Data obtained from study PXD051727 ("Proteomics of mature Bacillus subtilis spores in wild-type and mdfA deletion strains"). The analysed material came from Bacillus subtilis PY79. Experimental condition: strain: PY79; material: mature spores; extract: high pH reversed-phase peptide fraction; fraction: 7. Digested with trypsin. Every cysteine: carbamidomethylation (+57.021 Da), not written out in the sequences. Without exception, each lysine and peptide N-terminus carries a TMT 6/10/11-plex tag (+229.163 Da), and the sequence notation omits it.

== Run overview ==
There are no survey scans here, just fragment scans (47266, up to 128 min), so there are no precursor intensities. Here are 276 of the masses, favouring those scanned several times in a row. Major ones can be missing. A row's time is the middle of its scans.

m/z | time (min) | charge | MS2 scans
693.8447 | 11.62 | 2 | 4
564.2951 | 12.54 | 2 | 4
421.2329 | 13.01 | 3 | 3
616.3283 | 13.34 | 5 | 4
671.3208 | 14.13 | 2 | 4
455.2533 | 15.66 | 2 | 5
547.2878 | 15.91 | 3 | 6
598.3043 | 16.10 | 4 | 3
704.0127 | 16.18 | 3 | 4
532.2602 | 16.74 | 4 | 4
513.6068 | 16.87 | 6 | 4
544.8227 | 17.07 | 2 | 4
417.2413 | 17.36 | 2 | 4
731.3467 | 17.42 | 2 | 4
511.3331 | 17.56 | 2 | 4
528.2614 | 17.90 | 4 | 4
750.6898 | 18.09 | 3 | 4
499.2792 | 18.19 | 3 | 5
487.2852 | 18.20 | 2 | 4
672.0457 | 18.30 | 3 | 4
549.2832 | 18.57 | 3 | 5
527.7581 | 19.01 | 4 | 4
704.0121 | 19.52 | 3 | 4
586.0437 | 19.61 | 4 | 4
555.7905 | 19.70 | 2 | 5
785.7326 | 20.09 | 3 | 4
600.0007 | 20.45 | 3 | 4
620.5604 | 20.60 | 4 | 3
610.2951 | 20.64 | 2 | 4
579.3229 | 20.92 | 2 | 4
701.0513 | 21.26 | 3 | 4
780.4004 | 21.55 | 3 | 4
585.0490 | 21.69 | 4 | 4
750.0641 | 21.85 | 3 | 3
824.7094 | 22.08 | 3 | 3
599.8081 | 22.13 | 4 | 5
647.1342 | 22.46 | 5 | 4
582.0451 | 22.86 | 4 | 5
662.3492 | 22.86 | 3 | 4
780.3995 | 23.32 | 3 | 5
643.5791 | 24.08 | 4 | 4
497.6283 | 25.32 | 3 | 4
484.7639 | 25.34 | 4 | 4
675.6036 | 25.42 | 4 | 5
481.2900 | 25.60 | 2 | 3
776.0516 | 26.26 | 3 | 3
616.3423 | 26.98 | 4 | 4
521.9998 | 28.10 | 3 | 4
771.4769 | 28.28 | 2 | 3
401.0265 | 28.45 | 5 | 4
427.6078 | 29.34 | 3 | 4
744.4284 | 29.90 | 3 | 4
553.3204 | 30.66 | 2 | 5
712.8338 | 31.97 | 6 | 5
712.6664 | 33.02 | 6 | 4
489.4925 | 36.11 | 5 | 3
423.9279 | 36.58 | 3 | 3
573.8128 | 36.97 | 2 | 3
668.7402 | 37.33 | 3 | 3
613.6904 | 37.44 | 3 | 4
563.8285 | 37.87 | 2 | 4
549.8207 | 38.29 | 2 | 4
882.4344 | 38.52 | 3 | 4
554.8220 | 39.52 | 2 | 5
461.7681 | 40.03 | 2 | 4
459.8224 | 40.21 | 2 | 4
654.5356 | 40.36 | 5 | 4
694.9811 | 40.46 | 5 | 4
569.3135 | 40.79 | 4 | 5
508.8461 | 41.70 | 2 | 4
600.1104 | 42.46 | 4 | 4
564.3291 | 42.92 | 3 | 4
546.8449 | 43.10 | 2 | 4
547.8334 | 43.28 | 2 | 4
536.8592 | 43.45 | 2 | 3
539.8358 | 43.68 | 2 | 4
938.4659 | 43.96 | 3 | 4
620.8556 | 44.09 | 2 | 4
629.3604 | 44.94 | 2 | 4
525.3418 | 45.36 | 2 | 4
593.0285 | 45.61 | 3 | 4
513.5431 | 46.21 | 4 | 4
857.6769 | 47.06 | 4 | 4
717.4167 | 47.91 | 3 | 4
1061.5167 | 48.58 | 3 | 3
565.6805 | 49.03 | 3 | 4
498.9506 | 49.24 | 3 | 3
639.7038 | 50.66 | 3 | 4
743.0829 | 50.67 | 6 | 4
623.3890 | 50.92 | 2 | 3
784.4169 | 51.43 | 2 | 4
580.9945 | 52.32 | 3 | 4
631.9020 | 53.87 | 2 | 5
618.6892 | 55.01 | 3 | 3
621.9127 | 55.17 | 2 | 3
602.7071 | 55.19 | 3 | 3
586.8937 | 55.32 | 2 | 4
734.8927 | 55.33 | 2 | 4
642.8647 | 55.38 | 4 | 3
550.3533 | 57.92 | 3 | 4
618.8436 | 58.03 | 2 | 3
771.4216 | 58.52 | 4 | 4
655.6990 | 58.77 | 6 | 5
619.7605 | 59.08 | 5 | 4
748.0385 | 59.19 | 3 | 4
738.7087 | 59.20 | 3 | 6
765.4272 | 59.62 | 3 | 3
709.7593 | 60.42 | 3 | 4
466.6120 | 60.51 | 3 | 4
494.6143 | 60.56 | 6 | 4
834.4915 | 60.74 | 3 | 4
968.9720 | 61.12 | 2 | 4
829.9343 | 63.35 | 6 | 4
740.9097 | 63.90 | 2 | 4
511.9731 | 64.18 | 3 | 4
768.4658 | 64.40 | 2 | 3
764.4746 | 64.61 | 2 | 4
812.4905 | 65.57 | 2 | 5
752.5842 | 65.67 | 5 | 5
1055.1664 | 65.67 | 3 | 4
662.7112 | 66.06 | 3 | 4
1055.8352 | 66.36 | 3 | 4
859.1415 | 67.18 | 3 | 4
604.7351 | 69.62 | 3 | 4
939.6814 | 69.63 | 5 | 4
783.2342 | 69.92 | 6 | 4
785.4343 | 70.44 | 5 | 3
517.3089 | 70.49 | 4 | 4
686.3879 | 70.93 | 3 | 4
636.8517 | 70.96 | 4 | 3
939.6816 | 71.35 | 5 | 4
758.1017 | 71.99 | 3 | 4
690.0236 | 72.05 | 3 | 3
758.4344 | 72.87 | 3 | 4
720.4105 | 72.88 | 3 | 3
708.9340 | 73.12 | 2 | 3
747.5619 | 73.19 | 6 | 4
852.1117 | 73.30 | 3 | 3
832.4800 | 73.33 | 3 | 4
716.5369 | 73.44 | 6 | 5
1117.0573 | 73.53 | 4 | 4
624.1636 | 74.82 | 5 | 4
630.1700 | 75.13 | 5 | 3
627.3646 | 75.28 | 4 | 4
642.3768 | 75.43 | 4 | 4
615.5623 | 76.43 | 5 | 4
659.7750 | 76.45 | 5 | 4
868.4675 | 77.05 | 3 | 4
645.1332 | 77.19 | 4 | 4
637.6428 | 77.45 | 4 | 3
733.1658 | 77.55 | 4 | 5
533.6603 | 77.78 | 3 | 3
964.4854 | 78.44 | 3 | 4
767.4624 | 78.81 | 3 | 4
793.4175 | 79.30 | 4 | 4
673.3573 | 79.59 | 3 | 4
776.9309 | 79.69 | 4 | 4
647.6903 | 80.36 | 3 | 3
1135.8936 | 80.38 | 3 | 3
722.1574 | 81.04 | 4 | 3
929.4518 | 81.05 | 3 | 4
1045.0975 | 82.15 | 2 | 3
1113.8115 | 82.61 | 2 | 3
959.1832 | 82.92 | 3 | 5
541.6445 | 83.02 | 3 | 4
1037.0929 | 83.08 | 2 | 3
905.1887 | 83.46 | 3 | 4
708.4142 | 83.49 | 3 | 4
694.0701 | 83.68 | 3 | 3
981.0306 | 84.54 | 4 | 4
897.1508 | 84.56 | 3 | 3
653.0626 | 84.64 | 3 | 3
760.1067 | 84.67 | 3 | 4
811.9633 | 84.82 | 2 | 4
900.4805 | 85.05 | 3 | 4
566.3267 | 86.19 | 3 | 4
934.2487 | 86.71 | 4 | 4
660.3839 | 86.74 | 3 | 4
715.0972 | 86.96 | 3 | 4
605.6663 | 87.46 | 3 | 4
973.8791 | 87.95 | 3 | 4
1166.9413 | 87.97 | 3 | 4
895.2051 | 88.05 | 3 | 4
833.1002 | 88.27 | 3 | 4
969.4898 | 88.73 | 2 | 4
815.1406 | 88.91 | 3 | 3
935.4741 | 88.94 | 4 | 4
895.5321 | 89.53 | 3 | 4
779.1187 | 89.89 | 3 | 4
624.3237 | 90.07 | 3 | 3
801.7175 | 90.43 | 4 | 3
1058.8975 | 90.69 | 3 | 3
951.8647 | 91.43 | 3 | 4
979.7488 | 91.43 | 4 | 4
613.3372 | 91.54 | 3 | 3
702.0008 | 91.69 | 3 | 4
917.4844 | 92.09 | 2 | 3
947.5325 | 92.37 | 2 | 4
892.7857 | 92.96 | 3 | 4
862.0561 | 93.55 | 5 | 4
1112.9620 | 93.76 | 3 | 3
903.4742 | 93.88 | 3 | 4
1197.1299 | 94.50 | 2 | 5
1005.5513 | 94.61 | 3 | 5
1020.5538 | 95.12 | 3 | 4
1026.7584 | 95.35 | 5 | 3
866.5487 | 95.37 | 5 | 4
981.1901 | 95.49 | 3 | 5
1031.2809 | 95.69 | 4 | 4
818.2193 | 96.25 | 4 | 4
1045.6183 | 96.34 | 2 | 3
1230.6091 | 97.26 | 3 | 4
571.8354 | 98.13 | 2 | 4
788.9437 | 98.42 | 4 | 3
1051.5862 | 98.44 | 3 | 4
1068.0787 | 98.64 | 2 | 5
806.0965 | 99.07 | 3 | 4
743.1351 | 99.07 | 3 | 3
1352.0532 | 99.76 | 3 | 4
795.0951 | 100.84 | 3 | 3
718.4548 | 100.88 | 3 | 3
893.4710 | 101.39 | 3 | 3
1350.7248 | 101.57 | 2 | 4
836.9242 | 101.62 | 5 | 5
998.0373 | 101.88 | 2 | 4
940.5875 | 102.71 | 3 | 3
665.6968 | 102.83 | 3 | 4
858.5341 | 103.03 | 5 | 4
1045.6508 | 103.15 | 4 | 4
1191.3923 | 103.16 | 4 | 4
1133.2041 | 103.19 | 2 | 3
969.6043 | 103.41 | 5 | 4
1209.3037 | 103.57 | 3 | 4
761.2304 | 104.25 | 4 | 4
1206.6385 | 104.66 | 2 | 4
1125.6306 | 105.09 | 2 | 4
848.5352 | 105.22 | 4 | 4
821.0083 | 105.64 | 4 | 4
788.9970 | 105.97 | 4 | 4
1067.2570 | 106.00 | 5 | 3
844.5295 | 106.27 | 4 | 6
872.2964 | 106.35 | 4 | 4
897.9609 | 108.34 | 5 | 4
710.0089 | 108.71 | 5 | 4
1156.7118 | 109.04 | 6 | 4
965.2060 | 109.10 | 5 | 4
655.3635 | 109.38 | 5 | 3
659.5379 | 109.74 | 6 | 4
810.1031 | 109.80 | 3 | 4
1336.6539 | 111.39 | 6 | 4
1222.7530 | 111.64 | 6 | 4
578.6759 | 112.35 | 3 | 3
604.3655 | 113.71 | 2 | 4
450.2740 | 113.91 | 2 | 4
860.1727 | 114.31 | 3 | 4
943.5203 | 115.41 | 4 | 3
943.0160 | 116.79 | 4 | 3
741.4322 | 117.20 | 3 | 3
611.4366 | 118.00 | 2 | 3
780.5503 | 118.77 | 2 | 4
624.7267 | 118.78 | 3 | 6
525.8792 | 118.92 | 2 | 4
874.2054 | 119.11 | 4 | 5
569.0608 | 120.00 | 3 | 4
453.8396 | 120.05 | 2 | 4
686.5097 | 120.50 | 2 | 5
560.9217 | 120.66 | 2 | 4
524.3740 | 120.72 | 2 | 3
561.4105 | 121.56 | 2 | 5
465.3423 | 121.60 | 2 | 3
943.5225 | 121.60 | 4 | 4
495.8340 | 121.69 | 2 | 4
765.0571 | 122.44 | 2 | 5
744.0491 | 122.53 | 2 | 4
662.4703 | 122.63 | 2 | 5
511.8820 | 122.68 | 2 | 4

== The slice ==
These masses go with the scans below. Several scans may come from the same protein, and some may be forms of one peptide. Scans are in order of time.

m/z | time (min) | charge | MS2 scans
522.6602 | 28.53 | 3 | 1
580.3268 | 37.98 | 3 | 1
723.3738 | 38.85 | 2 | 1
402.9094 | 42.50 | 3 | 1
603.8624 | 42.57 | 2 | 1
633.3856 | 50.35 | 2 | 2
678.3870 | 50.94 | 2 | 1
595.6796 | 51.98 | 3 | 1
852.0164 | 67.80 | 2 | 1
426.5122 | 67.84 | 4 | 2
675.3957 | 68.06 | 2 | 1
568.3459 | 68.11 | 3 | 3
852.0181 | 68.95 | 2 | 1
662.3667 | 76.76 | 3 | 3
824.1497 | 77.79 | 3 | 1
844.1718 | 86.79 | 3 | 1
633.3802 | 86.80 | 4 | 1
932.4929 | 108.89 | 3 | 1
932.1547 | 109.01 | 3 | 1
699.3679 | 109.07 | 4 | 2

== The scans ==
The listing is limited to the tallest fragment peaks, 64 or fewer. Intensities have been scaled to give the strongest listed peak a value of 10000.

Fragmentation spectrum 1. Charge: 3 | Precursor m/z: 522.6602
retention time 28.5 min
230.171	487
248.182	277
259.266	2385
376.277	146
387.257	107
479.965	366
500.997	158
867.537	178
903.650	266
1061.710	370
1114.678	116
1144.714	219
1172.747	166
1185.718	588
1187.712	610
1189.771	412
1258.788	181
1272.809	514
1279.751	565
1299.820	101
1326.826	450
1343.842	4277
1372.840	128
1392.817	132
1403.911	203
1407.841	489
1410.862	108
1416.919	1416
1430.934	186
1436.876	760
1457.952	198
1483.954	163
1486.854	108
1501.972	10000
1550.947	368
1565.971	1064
Putative IDs:
* M(ox)QGTLGKK (90%)
Protein: Uncharacterized protein YxaI (yxaI, P42108)
Fragment annotation:
- y1, 376.277
- y4, 903.650
- y6, 1061.710
- y7, 1189.771
- y7-NH3, 1172.747
- p, 1565.971
- whole tag, 230.171

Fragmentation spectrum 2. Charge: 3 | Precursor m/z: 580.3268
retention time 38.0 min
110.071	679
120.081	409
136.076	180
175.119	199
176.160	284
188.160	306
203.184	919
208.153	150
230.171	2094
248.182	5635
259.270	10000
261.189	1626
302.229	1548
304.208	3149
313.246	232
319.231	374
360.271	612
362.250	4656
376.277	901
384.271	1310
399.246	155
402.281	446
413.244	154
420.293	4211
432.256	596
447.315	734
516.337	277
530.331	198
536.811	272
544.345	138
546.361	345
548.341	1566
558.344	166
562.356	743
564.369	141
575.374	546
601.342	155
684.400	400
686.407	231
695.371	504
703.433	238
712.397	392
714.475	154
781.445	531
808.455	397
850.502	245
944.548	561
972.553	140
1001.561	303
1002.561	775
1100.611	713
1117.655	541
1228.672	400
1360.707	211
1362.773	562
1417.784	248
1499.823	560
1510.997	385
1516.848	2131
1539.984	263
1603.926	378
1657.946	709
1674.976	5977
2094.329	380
Putative IDs:
* M(ox)RNELFQQAK (90%)
Protein: Uncharacterized protein YizC (yizC, C0H3Y5)
Fragment annotation:
- y1, 376.277
- y2, 447.315
- y3, 575.374
- y4, 703.433
- y5, 850.502
- y9, 1362.773
- y3-NH3, 558.344
- y4-NH3, 686.407
- b4-CH4SO, 712.397
- b6-CH4SO, 972.553
- b7-CH4SO, 1100.611
- b8-CH4SO, 1228.672
- immonium F, 120.081
- whole tag, 230.171

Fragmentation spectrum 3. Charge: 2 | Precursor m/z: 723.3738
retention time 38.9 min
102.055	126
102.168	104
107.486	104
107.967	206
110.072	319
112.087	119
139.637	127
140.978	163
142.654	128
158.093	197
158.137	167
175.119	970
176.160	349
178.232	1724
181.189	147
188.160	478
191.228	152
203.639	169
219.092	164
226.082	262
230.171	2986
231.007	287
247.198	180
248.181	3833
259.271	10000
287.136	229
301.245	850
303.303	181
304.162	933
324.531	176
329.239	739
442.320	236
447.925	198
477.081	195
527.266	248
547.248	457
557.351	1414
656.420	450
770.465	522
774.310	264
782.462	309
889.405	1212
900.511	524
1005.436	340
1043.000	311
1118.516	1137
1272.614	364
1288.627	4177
Putative IDs:
* VLDVNENEER (99%)
Protein: Small ribosomal subunit protein bS1 homolog (ypfD, P38494)
Fragment annotation:
- y1, 175.119
- y2, 304.162
- y4, 547.248
- y7, 889.405
- b1, 329.239
- b2, 442.320
- b3, 557.351
- b4, 656.420
- b5, 770.465
- y1-NH3, 158.093
- y2-NH3, 287.136
- a1, 301.245
- immonium E, 102.055
- immonium R-NH3, 112.087
- whole tag, 230.171

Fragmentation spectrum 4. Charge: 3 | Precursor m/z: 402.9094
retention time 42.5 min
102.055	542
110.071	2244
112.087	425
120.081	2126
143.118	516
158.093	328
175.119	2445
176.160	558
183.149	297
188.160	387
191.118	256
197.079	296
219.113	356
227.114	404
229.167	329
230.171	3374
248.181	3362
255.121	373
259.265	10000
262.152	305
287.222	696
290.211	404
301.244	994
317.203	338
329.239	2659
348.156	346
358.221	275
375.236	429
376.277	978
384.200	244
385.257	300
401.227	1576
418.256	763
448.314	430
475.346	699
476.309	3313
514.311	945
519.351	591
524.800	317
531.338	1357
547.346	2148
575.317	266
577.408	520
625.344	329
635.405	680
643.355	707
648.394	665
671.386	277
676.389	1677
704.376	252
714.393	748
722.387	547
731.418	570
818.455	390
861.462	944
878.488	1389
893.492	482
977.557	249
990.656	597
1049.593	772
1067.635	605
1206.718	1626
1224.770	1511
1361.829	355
Putative IDs:
* VFAEISRR (99%)
Protein: Glutamate-1-semialdehyde 2,1-aminomutase (hemL, P30949)
Fragment annotation:
- y1, 175.119
- y3, 418.256
- y4, 531.338
- y6, 731.418
- y7, 878.488
- b1, 329.239
- b2, 476.309
- b3, 547.346
- b4, 676.389
- y1-NH3, 158.093
- y3-NH3, 401.227
- y4-NH3, 514.311
- y5-NH3, 643.355
- y6-NH3, 714.393
- y7-NH3, 861.462
- a1, 301.244
- a2, 448.314
- a3, 519.351
- a4, 648.394
- p, 1206.718
- FAE internal, 348.156
- immonium E, 102.055
- immonium R-NH3, 112.087
- immonium F, 120.081
- whole tag, 230.171

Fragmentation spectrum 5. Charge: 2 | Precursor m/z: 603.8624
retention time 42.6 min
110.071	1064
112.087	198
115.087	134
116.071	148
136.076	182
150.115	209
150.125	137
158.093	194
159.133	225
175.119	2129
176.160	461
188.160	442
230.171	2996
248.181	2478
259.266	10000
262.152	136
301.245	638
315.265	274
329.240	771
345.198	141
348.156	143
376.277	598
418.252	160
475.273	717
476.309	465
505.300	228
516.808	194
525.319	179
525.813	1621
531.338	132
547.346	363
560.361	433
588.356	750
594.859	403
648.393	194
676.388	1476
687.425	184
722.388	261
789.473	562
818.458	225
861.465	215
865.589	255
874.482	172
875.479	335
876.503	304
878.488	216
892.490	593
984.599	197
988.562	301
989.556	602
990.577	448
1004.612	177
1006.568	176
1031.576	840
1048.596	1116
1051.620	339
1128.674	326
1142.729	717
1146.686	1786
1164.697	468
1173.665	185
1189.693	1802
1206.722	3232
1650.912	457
The same neutral mass as scan 4, in a different charge state and at about the same time. The peaks in common include that scan's b1, b2, b3, b4, y1, y3, y4 and y7.
Putative IDs:
* VFAEISRR (99%)
Protein: Glutamate-1-semialdehyde 2,1-aminomutase (hemL, P30949)
Fragment annotation:
- y1, 175.119
- y3, 418.252
- y4, 531.338
- y7, 878.488
- b1, 329.240
- b2, 476.309
- b3, 547.346
- b4, 676.388
- b5, 789.473
- b6, 876.503
- b7++, 516.808
- y1-NH3, 158.093
- y7-NH3, 861.465
- a1, 301.245
- a4, 648.393
- p-H2O++, 594.859
- p, 1206.722
- immonium R-NH3, 112.087
- whole tag, 230.171

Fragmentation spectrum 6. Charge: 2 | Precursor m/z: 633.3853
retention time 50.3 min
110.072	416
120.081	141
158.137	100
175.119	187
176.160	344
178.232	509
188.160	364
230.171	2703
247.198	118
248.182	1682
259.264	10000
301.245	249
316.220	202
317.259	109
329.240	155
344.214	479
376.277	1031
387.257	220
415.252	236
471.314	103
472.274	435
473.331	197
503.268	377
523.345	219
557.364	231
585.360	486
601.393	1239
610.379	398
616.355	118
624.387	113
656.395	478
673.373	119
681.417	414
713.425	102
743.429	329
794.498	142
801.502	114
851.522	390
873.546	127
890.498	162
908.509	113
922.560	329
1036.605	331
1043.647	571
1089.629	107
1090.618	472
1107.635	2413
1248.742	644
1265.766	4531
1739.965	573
Putative IDs:
* NAGLASFK (99%)
Protein: ATP phosphoribosyltransferase regulatory subunit (hisZ, O34459)
Fragment annotation:
- y1, 376.277
- y2, 523.345
- y3, 610.379
- y4, 681.417
- y5, 794.498
- y6, 851.522
- y7, 922.560
- b1, 344.214
- b2, 415.252
- b3, 472.274
- b4, 585.360
- b5, 656.395
- b6, 743.429
- b7, 890.498
- a1, 316.220
- a2, 387.257
- a4, 557.364
- p-H2O++, 624.387
- p, 1265.766
- immonium F, 120.081
- whole tag, 230.171

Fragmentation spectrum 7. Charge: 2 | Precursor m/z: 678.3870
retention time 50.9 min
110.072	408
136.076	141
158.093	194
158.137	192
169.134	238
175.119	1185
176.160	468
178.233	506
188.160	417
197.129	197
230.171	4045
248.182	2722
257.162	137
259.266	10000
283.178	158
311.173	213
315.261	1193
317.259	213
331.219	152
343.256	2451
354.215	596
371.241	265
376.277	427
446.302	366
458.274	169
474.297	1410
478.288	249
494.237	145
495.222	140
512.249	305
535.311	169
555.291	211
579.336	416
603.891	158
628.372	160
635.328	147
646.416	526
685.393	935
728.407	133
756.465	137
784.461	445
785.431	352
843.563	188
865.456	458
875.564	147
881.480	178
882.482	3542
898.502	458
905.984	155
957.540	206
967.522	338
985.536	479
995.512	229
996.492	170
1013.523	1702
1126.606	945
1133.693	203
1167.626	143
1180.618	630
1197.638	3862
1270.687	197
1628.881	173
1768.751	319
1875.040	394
Putative IDs:
* LMPGGVNSPVR (99%)
Protein: Glutamate-1-semialdehyde 2,1-aminomutase (hemL, P30949)
Fragment annotation:
- y1, 175.119
- y3, 371.241
- y4, 458.274
- y7, 728.407
- y8, 785.431
- y9, 882.482
- y10, 1013.523
- b1, 343.256
- b2, 474.297
- b4, 628.372
- b5, 685.393
- b6, 784.461
- b7, 898.502
- b8, 985.536
- y1-NH3, 158.093
- y2-NH3, 257.162
- y3-NH3, 354.215
- y5-NH3, 555.291
- y9-NH3, 865.456
- y10-H2O, 995.512
- y10-NH3, 996.492
- b7-NH3, 881.480
- b8-H2O, 967.522
- a1, 315.261
- a2, 446.302
- a6, 756.465
- a8, 957.540
- PGGV internal, 311.173
- PGGVNS internal, 512.249
- whole tag, 230.171

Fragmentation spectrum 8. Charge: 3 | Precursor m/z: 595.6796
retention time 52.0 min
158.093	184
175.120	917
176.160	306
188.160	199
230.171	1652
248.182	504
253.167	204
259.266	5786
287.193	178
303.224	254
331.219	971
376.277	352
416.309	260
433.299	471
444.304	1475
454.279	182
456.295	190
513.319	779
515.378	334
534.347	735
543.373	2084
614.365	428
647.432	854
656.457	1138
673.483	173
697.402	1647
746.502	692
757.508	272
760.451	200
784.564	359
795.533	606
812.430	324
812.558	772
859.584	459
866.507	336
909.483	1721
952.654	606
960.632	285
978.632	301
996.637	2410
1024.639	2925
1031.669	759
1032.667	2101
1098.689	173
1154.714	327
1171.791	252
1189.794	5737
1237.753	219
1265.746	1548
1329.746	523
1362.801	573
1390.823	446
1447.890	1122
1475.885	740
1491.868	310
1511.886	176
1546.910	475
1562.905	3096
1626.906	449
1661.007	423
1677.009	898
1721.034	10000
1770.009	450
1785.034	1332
Putative IDs:
* TLVLRPDM(ox)TGPIAR (99%)
Protein: ATP phosphoribosyltransferase regulatory subunit (hisZ, O34459)
Fragment annotation:
- y1, 175.120
- y4, 456.295
- y5, 513.319
- y6, 614.365
- b1, 331.219
- b2, 444.304
- b3, 543.373
- b4, 656.457
- b5, 812.558
- b7, 1024.639
- b10, 1329.746
- y1-NH3, 158.093
- y7-CH4SO, 697.402
- y8-CH4SO, 812.430
- y9-CH4SO, 909.483
- y13-CH4SO, 1390.823
- b5-NH3, 795.533
- b10-CH4SO, 1265.746
- b11-CH4SO, 1362.801
- b12-CH4SO, 1475.885
- a1, 303.224
- a2, 416.309
- a3, 515.378
- a5, 784.564
- p, 1785.034
- whole tag, 230.171

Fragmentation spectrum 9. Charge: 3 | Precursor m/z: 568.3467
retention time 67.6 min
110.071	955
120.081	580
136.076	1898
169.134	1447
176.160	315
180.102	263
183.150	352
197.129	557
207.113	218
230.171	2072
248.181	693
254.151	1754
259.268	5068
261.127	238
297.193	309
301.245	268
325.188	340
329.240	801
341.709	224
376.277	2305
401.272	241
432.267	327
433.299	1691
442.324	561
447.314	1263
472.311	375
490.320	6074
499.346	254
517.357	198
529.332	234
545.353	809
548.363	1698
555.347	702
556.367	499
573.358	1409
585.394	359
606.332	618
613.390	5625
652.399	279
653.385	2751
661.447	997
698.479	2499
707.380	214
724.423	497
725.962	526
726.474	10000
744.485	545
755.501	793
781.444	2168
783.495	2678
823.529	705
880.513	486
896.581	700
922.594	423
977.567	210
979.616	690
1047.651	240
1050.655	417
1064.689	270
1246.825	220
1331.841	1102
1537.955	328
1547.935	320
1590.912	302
Putative IDs:
* VIGGGLPVGAYGGK (99%)
Protein: Glutamate-1-semialdehyde 2,1-aminomutase (hemL, P30949)
Fragment annotation:
- y1, 376.277
- y2, 433.299
- y3, 490.320
- y4, 653.385
- y5, 724.423
- y6, 781.444
- y7, 880.513
- y8, 977.567
- b1, 329.240
- b2, 442.324
- b3, 499.346
- b4, 556.367
- b5, 613.390
- b6, 726.474
- b7, 823.529
- b8, 922.594
- b9, 979.616
- b10, 1050.655
- y3-H2O, 472.311
- a1, 301.245
- a5, 585.394
- a6, 698.479
- PV-CO internal, 169.134
- PV internal, 197.129
- PVG internal, 254.151
- GGLP internal, 325.188
- immonium Y, 136.076
- whole tag, 230.171

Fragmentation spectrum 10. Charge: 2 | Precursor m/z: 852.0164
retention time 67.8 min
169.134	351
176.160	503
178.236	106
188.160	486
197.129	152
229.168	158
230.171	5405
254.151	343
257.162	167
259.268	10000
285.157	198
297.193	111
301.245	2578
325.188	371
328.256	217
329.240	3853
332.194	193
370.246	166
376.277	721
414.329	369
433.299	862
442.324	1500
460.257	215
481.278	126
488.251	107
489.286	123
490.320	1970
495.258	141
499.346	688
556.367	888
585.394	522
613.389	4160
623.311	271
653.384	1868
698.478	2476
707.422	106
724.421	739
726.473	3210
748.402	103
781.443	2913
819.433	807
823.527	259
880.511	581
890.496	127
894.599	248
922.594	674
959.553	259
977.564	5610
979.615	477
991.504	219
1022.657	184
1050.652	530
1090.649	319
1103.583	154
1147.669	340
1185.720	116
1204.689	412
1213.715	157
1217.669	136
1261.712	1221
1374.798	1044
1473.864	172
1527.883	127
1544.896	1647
Same neutral mass as scan 9, at another charge and at about the same time. Shared peaks include scan 9's y1, y2, y3, y4, y5, y6, y7 and y8.
Putative IDs:
* VIGGGLPVGAYGGK (99%)
Protein: Glutamate-1-semialdehyde 2,1-aminomutase (hemL, P30949)
Fragment annotation:
- y1, 376.277
- y2, 433.299
- y3, 490.320
- y4, 653.384
- y5, 724.421
- y6, 781.443
- y7, 880.511
- y8, 977.564
- y8++, 489.286
- y9, 1090.649
- y10, 1147.669
- y11, 1204.689
- y12, 1261.712
- y13, 1374.798
- b1, 329.240
- b2, 442.324
- b3, 499.346
- b4, 556.367
- b5, 613.389
- b6, 726.473
- b7, 823.527
- b8, 922.594
- b9, 979.615
- b10, 1050.652
- b11, 1213.715
- a1, 301.245
- a2, 414.329
- a5, 585.394
- a6, 698.478
- a8, 894.599
- a10, 1022.657
- a11, 1185.720
- PV-CO internal, 169.134
- PV internal, 197.129
- PVG internal, 254.151
- IGGG internal, 285.157
- GGLP internal, 325.188
- PVGAY internal, 488.251
- whole tag, 230.171

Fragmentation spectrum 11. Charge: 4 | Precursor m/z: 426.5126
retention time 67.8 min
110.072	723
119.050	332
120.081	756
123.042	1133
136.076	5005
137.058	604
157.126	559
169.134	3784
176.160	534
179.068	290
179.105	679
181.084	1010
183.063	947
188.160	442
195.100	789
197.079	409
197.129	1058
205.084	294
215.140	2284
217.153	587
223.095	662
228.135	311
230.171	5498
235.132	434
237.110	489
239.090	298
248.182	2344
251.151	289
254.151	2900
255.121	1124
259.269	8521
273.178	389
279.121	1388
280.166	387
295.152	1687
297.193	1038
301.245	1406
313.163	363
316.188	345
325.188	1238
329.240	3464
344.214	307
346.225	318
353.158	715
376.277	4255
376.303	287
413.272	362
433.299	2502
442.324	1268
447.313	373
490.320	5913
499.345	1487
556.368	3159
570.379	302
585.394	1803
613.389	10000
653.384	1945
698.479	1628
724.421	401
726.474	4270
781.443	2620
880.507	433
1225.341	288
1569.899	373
Same neutral mass as scan 9, at another charge and at about the same time. Shared peaks include that scan's b6, y1, y2, y3, y4, y5, y6 and y7.
Putative IDs:
* VIGGGLPVGAYGGK (99%)
Protein: Glutamate-1-semialdehyde 2,1-aminomutase (hemL, P30949)
Fragment annotation:
- y1, 376.277
- y2, 433.299
- y2++, 217.153
- y3, 490.320
- y4, 653.384
- y5, 724.421
- y6, 781.443
- y7, 880.507
- b1, 329.240
- b2, 442.324
- b3, 499.345
- b4, 556.368
- b5, 613.389
- b6, 726.474
- a1, 301.245
- a5, 585.394
- a6, 698.479
- PV-CO internal, 169.134
- PV internal, 197.129
- IGG internal, 228.135
- PVG internal, 254.151
- GGLP internal, 325.188
- immonium Y, 136.076
- whole tag, 230.171

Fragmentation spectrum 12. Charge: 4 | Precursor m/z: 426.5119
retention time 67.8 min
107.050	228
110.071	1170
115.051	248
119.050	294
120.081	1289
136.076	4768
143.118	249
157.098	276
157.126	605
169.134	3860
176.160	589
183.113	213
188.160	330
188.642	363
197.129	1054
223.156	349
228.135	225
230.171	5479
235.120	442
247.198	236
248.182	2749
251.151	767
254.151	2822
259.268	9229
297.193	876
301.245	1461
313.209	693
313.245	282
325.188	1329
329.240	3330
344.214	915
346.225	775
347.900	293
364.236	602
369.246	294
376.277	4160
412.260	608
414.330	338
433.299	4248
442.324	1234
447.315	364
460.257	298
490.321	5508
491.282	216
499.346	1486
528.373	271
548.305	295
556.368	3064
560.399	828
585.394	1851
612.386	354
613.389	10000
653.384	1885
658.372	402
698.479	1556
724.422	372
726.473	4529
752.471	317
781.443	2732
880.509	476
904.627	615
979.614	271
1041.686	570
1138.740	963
The same neutral mass as scan 9, in a different charge state and at about the same time. Shared peaks include that scan's b9, y1, y2, y3, y4, y5, y6 and y7.
Putative IDs:
* VIGGGLPVGAYGGK (99%)
Protein: Glutamate-1-semialdehyde 2,1-aminomutase (hemL, P30949)
Fragment annotation:
- y1, 376.277
- y1++, 188.642
- y2, 433.299
- y3, 490.321
- y4, 653.384
- y5, 724.422
- y6, 781.443
- y7, 880.509
- b1, 329.240
- b2, 442.324
- b3, 499.346
- b4, 556.368
- b5, 613.389
- b6, 726.473
- b9, 979.614
- a1, 301.245
- a2, 414.330
- a4, 528.373
- a5, 585.394
- a6, 698.479
- GG internal, 115.051
- VG internal, 157.098
- PV-CO internal, 169.134
- PV internal, 197.129
- IGG internal, 228.135
- PVG internal, 254.151
- GGLP internal, 325.188
- immonium Y, 136.076
- whole tag, 230.171

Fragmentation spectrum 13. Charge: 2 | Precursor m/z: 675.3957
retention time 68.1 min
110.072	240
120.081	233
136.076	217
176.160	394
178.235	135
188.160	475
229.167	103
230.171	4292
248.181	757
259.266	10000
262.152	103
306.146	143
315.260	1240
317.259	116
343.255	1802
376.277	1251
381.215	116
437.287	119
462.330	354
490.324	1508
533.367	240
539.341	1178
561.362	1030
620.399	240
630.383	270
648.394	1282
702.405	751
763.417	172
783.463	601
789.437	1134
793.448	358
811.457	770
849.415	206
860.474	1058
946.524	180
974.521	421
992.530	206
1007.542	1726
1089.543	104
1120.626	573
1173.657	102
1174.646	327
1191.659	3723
Putative IDs:
* LFASYYK (99%)
Protein: Glutamate-1-semialdehyde 2,1-aminomutase (hemL, P30949)
Fragment annotation:
- y1, 376.277
- y2, 539.341
- y3, 702.405
- y4, 789.437
- y5, 860.474
- y6, 1007.542
- b1, 343.255
- b2, 490.324
- b3, 561.362
- b4, 648.394
- b5, 811.457
- b6, 974.521
- b4-H2O, 630.383
- b5-H2O, 793.448
- a1, 315.260
- a2, 462.330
- a3, 533.367
- a4, 620.399
- a5, 783.463
- a6, 946.524
- FAS internal, 306.146
- immonium F, 120.081
- immonium Y, 136.076
- whole tag, 230.171

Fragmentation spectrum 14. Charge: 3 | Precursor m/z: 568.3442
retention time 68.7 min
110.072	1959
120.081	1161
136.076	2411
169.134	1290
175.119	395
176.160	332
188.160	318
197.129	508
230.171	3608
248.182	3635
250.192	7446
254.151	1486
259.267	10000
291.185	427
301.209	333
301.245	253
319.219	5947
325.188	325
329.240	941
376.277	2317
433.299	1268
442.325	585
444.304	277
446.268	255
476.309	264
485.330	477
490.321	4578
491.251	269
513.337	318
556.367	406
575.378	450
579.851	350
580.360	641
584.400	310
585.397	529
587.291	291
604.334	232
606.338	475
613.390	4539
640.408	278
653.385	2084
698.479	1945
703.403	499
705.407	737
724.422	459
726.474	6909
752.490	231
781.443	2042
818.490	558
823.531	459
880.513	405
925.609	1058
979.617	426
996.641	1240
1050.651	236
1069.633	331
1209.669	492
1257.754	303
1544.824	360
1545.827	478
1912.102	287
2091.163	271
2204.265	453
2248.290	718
Same neutral mass as scan 10, in a different charge state. The peaks in common include scan 10's b10, y1, y2, y3, y4, y5, y6 and y7.
Putative IDs:
* VIGGGLPVGAYGGK (99%)
Protein: Glutamate-1-semialdehyde 2,1-aminomutase (hemL, P30949)
Fragment annotation:
- y1, 376.277
- y2, 433.299
- y3, 490.321
- y4, 653.385
- y5, 724.422
- y6, 781.443
- y7, 880.513
- b1, 329.240
- b2, 442.325
- b4, 556.367
- b5, 613.390
- b6, 726.474
- b7, 823.531
- b9, 979.617
- b10, 1050.651
- a1, 301.245
- a5, 585.397
- a6, 698.479
- PVG internal, 254.151
- GGLP internal, 325.188
- immonium Y, 136.076
- whole tag, 230.171

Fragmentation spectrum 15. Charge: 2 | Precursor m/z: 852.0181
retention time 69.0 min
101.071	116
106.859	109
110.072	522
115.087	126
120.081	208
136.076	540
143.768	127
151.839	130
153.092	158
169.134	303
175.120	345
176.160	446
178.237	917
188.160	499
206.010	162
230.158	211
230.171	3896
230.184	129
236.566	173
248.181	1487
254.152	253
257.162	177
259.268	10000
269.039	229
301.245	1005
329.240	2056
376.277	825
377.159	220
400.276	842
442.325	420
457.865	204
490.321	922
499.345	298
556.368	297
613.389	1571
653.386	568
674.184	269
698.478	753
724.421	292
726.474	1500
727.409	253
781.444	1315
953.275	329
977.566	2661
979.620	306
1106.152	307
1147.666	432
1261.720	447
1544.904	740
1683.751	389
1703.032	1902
The same neutral mass as scan 11, at another charge. Recurring here: scan 11's b4, b5, b6, y1, y3, y4, y5 and y6.
Putative IDs:
* VIGGGLPVGAYGGK (99%)
Protein: Glutamate-1-semialdehyde 2,1-aminomutase (hemL, P30949)
Fragment annotation:
- y1, 376.277
- y3, 490.321
- y4, 653.386
- y5, 724.421
- y6, 781.444
- y8, 977.566
- y10, 1147.666
- y12, 1261.720
- b1, 329.240
- b2, 442.325
- b3, 499.345
- b4, 556.368
- b5, 613.389
- b6, 726.474
- b9, 979.620
- a1, 301.245
- a6, 698.478
- p, 1703.032
- PVG internal, 254.152
- immonium Y, 136.076
- whole tag, 230.171

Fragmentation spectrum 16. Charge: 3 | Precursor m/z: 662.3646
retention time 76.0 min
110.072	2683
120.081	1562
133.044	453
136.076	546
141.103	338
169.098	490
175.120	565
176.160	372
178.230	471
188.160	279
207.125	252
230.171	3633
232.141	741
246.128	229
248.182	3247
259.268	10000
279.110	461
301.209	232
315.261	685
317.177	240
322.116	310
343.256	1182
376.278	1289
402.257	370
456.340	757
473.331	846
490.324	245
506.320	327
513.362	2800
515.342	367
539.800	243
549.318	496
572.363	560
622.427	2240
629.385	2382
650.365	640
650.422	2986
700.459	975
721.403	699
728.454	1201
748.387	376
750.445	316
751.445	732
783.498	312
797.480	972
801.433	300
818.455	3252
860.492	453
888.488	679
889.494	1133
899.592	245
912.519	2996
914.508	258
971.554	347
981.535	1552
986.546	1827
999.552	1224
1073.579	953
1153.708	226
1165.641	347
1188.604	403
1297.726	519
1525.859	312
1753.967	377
Putative IDs:
* LLGHFDSPAPATGFGLR (99%)
Protein: ATP phosphoribosyltransferase regulatory subunit (hisZ, O34459)
Fragment annotation:
- y1, 175.120
- y5, 549.318
- y6, 650.365
- y7, 721.403
- y8, 818.455
- y9, 889.494
- y10, 986.546
- y11, 1073.579
- y12, 1188.604
- b1, 343.256
- b2, 456.340
- b3, 513.362
- b4, 650.422
- b6, 912.519
- b7, 999.552
- y6-NH3++, 317.177
- y8-NH3, 801.433
- b7-H2O, 981.535
- b8-H2O++, 539.800
- a1, 315.261
- a4, 622.427
- a7, 971.554
- PA-CO internal, 141.103
- PA internal, 169.098
- immonium H, 110.072
- immonium F, 120.081
- whole tag, 230.171

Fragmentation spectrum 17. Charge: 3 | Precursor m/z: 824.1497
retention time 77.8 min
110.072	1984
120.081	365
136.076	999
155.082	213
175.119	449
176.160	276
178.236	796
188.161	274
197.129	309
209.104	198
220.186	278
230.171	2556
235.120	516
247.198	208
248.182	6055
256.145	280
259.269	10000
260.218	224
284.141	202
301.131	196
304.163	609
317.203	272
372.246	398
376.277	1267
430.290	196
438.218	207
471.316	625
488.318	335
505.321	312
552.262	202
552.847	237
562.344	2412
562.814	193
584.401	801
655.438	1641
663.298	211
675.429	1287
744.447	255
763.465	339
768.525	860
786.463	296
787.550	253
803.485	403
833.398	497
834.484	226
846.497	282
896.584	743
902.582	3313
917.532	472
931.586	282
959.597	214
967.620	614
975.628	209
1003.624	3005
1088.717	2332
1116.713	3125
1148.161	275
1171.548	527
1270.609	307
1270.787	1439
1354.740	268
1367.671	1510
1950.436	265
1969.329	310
Putative IDs:
* SIKDTLPGPWNQIGEK (99%)
Protein: Small ribosomal subunit protein bS1 homolog (ypfD, P38494)
Fragment annotation:
- y1, 376.277
- y2, 505.321
- y3, 562.344
- y4, 675.429
- y5, 803.485
- y6, 917.532
- y10, 1354.740
- b1, 317.203
- b2, 430.290
- b3, 787.550
- b4, 902.582
- b5, 1003.624
- b6, 1116.713
- b8, 1270.787
- b11++, 834.484
- y5-NH3, 786.463
- a5, 975.628
- a6, 1088.717
- PGPW internal, 438.218
- PGPWN internal, 552.262
- whole tag, 230.171

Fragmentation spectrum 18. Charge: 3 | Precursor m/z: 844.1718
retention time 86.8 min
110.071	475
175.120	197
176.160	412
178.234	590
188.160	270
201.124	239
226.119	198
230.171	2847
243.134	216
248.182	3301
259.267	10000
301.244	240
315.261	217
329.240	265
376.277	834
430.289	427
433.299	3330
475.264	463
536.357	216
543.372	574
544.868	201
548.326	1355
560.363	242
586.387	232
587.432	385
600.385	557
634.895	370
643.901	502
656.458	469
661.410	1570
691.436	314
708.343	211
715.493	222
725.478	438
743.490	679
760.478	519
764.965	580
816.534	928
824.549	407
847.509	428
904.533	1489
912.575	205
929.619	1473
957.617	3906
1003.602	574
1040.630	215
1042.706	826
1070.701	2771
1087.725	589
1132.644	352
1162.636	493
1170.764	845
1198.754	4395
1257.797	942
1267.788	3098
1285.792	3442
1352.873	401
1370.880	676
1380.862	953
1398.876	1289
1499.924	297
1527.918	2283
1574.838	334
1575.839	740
Putative IDs:
* KQELLQSLEVGSVLDGK (99%)
Protein: Small ribosomal subunit protein bS1 homolog (ypfD, P38494)
Fragment annotation:
- y1, 376.277
- y2, 433.299
- y3, 548.326
- y4, 661.410
- y5, 760.478
- y6, 847.509
- y7, 904.533
- y8, 1003.602
- y9, 1132.644
- b1, 587.432
- b2, 715.493
- b4, 957.617
- b5, 1070.701
- b6, 1198.754
- b7, 1285.792
- b8, 1398.876
- b9, 1527.918
- b7-H2O, 1267.788
- b8-H2O, 1380.862
- a3, 816.534
- a4, 929.619
- a5, 1042.706
- a6, 1170.764
- a7, 1257.797
- a8, 1370.880
- a9, 1499.924
- SL internal, 201.124
- EL internal, 243.134
- whole tag, 230.171

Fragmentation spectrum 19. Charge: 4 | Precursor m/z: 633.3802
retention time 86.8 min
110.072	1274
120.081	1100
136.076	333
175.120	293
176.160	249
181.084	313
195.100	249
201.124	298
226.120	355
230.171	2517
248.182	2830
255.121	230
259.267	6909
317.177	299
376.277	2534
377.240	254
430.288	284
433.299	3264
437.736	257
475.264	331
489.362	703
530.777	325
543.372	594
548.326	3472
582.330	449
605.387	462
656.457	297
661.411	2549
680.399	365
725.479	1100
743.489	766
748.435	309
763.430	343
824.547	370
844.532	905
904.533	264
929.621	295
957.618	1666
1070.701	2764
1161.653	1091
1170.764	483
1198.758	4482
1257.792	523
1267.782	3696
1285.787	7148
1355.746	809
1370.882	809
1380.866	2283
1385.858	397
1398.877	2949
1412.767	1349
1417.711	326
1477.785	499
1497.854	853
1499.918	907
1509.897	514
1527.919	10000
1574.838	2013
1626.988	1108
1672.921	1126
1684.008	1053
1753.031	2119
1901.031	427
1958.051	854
The same neutral mass as scan 18, in a different charge state and at about the same time. The peaks in common include scan 18's b7, b8, b9, y1, y2, y3, y4 and y7.
Putative IDs:
* KQELLQSLEVGSVLDGK (99%)
Protein: Small ribosomal subunit protein bS1 homolog (ypfD, P38494)
Fragment annotation:
- y1, 376.277
- y2, 433.299
- y3, 548.326
- y4, 661.411
- y7, 904.533
- b3, 844.532
- b4, 957.618
- b5, 1070.701
- b6, 1198.758
- b7, 1285.787
- b8, 1398.877
- b9, 1527.919
- b10, 1626.988
- b11, 1684.008
- b7-H2O, 1267.782
- b8-H2O, 1380.866
- b9-H2O, 1509.897
- b12-H2O, 1753.031
- a4, 929.621
- a6, 1170.764
- a7, 1257.792
- a8, 1370.882
- a9, 1499.918
- SL internal, 201.124
- whole tag, 230.171

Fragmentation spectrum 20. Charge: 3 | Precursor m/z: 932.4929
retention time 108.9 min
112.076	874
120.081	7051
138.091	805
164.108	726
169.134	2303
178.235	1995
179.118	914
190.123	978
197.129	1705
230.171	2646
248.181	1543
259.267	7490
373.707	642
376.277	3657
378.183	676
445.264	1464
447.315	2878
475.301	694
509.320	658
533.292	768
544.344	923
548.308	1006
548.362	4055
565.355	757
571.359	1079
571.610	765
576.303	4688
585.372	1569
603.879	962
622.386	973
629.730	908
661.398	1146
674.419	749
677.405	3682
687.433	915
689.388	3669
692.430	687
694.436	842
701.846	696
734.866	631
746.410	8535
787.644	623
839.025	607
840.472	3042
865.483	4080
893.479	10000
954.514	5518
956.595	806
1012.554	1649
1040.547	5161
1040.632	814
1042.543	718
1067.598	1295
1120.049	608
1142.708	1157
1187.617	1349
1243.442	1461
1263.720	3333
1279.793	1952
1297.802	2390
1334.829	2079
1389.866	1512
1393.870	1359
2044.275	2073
Putative IDs:
* AGSMIGFFFTNEPVINYETAK with an M+1 precursor (98%)
Protein: Glutamate-1-semialdehyde 2,1-aminomutase (hemL, P30949)
Fragment annotation:
- y1, 376.277
- y2, 447.315
- y3, 548.362
- y4, 677.405
- y5, 840.472
- y6, 954.514
- y7, 1067.598
- y9, 1263.720
- b3, 445.264
- b4, 576.303
- b5, 689.388
- b6, 746.410
- b7, 893.479
- b8, 1040.547
- b9, 1187.617
- a4, 548.308
- a5, 661.398
- a7, 865.483
- a8, 1012.554
- PV-CO internal, 169.134
- PV internal, 197.129
- immonium F, 120.081
- whole tag, 230.171

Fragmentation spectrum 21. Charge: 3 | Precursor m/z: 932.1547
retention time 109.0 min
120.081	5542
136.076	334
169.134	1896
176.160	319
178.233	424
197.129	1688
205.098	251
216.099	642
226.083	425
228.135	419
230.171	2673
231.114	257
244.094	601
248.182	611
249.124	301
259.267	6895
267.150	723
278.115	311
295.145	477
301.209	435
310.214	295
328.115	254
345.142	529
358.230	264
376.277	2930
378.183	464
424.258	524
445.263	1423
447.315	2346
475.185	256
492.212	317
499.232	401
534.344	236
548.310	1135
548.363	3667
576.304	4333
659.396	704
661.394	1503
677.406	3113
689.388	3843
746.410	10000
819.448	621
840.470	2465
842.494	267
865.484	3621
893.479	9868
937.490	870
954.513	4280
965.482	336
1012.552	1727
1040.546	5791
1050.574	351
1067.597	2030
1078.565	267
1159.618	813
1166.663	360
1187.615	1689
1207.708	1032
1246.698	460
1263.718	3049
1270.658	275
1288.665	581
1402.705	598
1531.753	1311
Putative IDs:
* AGSMIGFFFTNEPVINYETAK (99%)
Protein: Glutamate-1-semialdehyde 2,1-aminomutase (hemL, P30949)
Fragment annotation:
- y1, 376.277
- y2, 447.315
- y3, 548.363
- y4, 677.406
- y5, 840.470
- y6, 954.513
- y7, 1067.597
- y8, 1166.663
- y9, 1263.718
- b1, 301.209
- b2, 358.230
- b3, 445.263
- b4, 576.304
- b5, 689.388
- b6, 746.410
- b7, 893.479
- b8, 1040.546
- b9, 1187.615
- b10, 1288.665
- b11, 1402.705
- b12, 1531.753
- y4-H2O, 659.396
- y6-NH3, 937.490
- y7-NH3, 1050.574
- y9-NH3, 1246.698
- b10-H2O, 1270.658
- a4, 548.310
- a5, 661.394
- a7, 865.484
- a8, 1012.552
- a9, 1159.618
- PV-CO internal, 169.134
- PV internal, 197.129
- GF internal, 205.098
- TN internal, 216.099
- NE-H2O internal, 226.083
- IN internal, 228.135
- FT-H2O internal, 231.114
- NE internal, 244.094
- FT internal, 249.124
- FF-CO internal, 267.150
- NY internal, 278.115
- FF internal, 295.145
- PVI internal, 310.214
- TNE internal, 345.142
- PVIN internal, 424.258
- FTNE internal, 492.212
- immonium F, 120.081
- immonium Y, 136.076
- whole tag, 230.171

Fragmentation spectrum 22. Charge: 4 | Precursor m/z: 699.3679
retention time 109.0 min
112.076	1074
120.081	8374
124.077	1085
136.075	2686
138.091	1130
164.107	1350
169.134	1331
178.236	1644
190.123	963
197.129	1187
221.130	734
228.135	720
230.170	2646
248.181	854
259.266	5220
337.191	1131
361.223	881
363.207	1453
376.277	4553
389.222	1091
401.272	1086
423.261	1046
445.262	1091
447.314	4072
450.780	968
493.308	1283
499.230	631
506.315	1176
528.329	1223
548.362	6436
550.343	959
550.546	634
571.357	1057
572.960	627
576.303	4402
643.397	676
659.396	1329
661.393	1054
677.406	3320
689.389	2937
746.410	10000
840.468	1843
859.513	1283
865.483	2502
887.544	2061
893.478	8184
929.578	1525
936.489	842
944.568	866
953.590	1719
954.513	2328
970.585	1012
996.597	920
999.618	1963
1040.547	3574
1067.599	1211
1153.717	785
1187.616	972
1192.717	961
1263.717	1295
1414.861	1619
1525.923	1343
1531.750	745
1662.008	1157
The same neutral mass as scan 21, at another charge and at about the same time. The peaks in common include scan 21's y1, y2, y3, y4, y5, y6, y7 and y9.
Putative IDs:
* AGSMIGFFFTNEPVINYETAK (99%)
Protein: Glutamate-1-semialdehyde 2,1-aminomutase (hemL, P30949)
Fragment annotation:
- y1, 376.277
- y2, 447.314
- y3, 548.362
- y4, 677.406
- y5, 840.468
- y6, 954.513
- y7, 1067.599
- y9, 1263.717
- b3, 445.262
- b4, 576.303
- b5, 689.389
- b6, 746.410
- b7, 893.478
- b8, 1040.547
- b9, 1187.616
- b12, 1531.750
- y4-H2O, 659.396
- a5, 661.393
- a7, 865.483
- PV-CO internal, 169.134
- PV internal, 197.129
- IN internal, 228.135
- immonium F, 120.081
- immonium Y, 136.075
- whole tag, 230.170

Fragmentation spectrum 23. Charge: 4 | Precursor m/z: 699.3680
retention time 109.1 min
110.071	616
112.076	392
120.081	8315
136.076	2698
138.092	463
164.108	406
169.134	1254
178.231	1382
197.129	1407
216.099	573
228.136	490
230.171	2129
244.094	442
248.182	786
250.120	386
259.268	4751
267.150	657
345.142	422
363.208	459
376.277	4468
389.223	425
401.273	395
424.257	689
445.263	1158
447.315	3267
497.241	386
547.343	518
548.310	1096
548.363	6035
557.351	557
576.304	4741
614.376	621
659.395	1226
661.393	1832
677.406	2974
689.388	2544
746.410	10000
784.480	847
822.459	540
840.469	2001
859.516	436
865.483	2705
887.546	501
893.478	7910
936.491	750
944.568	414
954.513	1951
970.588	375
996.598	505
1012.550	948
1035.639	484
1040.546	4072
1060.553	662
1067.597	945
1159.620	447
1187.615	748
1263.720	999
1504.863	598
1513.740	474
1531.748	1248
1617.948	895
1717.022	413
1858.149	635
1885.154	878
Same precursor as scan 22 and at about the same time. Shared peaks include that scan's y1, y2, y3, y4, y5, y6, y7 and y9.
Putative IDs:
* AGSMIGFFFTNEPVINYETAK (99%)
Protein: Glutamate-1-semialdehyde 2,1-aminomutase (hemL, P30949)
Fragment annotation:
- y1, 376.277
- y2, 447.315
- y3, 548.363
- y4, 677.406
- y5, 840.469
- y6, 954.513
- y7, 1067.597
- y9, 1263.720
- b3, 445.263
- b4, 576.304
- b5, 689.388
- b6, 746.410
- b7, 893.478
- b8, 1040.546
- b9, 1187.615
- b12, 1531.748
- y4-H2O, 659.395
- y5-H2O, 822.459
- b12-H2O, 1513.740
- a4, 548.310
- a5, 661.393
- a7, 865.483
- a8, 1012.550
- a9, 1159.620
- PV-CO internal, 169.134
- PV internal, 197.129
- TN internal, 216.099
- IN internal, 228.136
- NE internal, 244.094
- TNE internal, 345.142
- PVIN internal, 424.257
- immonium F, 120.081
- immonium Y, 136.076
- whole tag, 230.171

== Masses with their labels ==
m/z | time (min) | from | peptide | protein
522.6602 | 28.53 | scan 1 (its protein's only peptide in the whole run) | M(ox)QGTLGKK | yxaI (rests on one peptide)
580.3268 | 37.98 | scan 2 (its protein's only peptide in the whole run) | M(ox)RNELFQQAK | yizC (rests on one peptide)
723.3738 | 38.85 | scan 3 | VLDVNENEER | ypfD
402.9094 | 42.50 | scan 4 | VFAEISRR | hemL
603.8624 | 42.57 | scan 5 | VFAEISRR | hemL
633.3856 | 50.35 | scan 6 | NAGLASFK | hisZ
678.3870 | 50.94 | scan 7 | LMPGGVNSPVR | hemL
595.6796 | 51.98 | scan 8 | TLVLRPDM(ox)TGPIAR | hisZ
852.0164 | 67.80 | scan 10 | VIGGGLPVGAYGGK | hemL
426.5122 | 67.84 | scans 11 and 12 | VIGGGLPVGAYGGK | hemL
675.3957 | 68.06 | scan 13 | LFASYYK | hemL
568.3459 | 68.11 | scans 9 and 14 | VIGGGLPVGAYGGK | hemL
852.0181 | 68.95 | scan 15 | VIGGGLPVGAYGGK | hemL
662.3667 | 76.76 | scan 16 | LLGHFDSPAPATGFGLR | hisZ
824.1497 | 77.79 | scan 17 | SIKDTLPGPWNQIGEK | ypfD
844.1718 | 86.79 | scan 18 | KQELLQSLEVGSVLDGK | ypfD
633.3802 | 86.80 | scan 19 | KQELLQSLEVGSVLDGK | ypfD
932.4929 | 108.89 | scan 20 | AGSMIGFFFTNEPVINYETAK with an M+1 precursor | hemL
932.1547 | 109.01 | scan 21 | AGSMIGFFFTNEPVINYETAK | hemL
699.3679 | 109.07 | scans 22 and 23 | AGSMIGFFFTNEPVINYETAK | hemL

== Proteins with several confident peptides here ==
- Scans 3, 17, 18 and 19: 3 peptides of Small ribosomal subunit protein bS1 homolog (ypfD, P38494). These scans cover residues 178-194, 254-269 and 327-336 of its 382 residues.
- Scans 4, 5, 7, 9, 10, 11, 12, 13, 14, 15, 20, 21, 22 and 23: 5 peptides of Glutamate-1-semialdehyde 2,1-aminomutase (hemL, P30949). These scans cover residues 17-27, 269-282, 353-373, 379-385 and 423-430 of its 430 residues.
- Scans 6, 8 and 16: 3 peptides of ATP phosphoribosyltransferase regulatory subunit (hisZ, O34459). These scans cover residues 72-85, 149-156 and 297-313 of its 391 residues.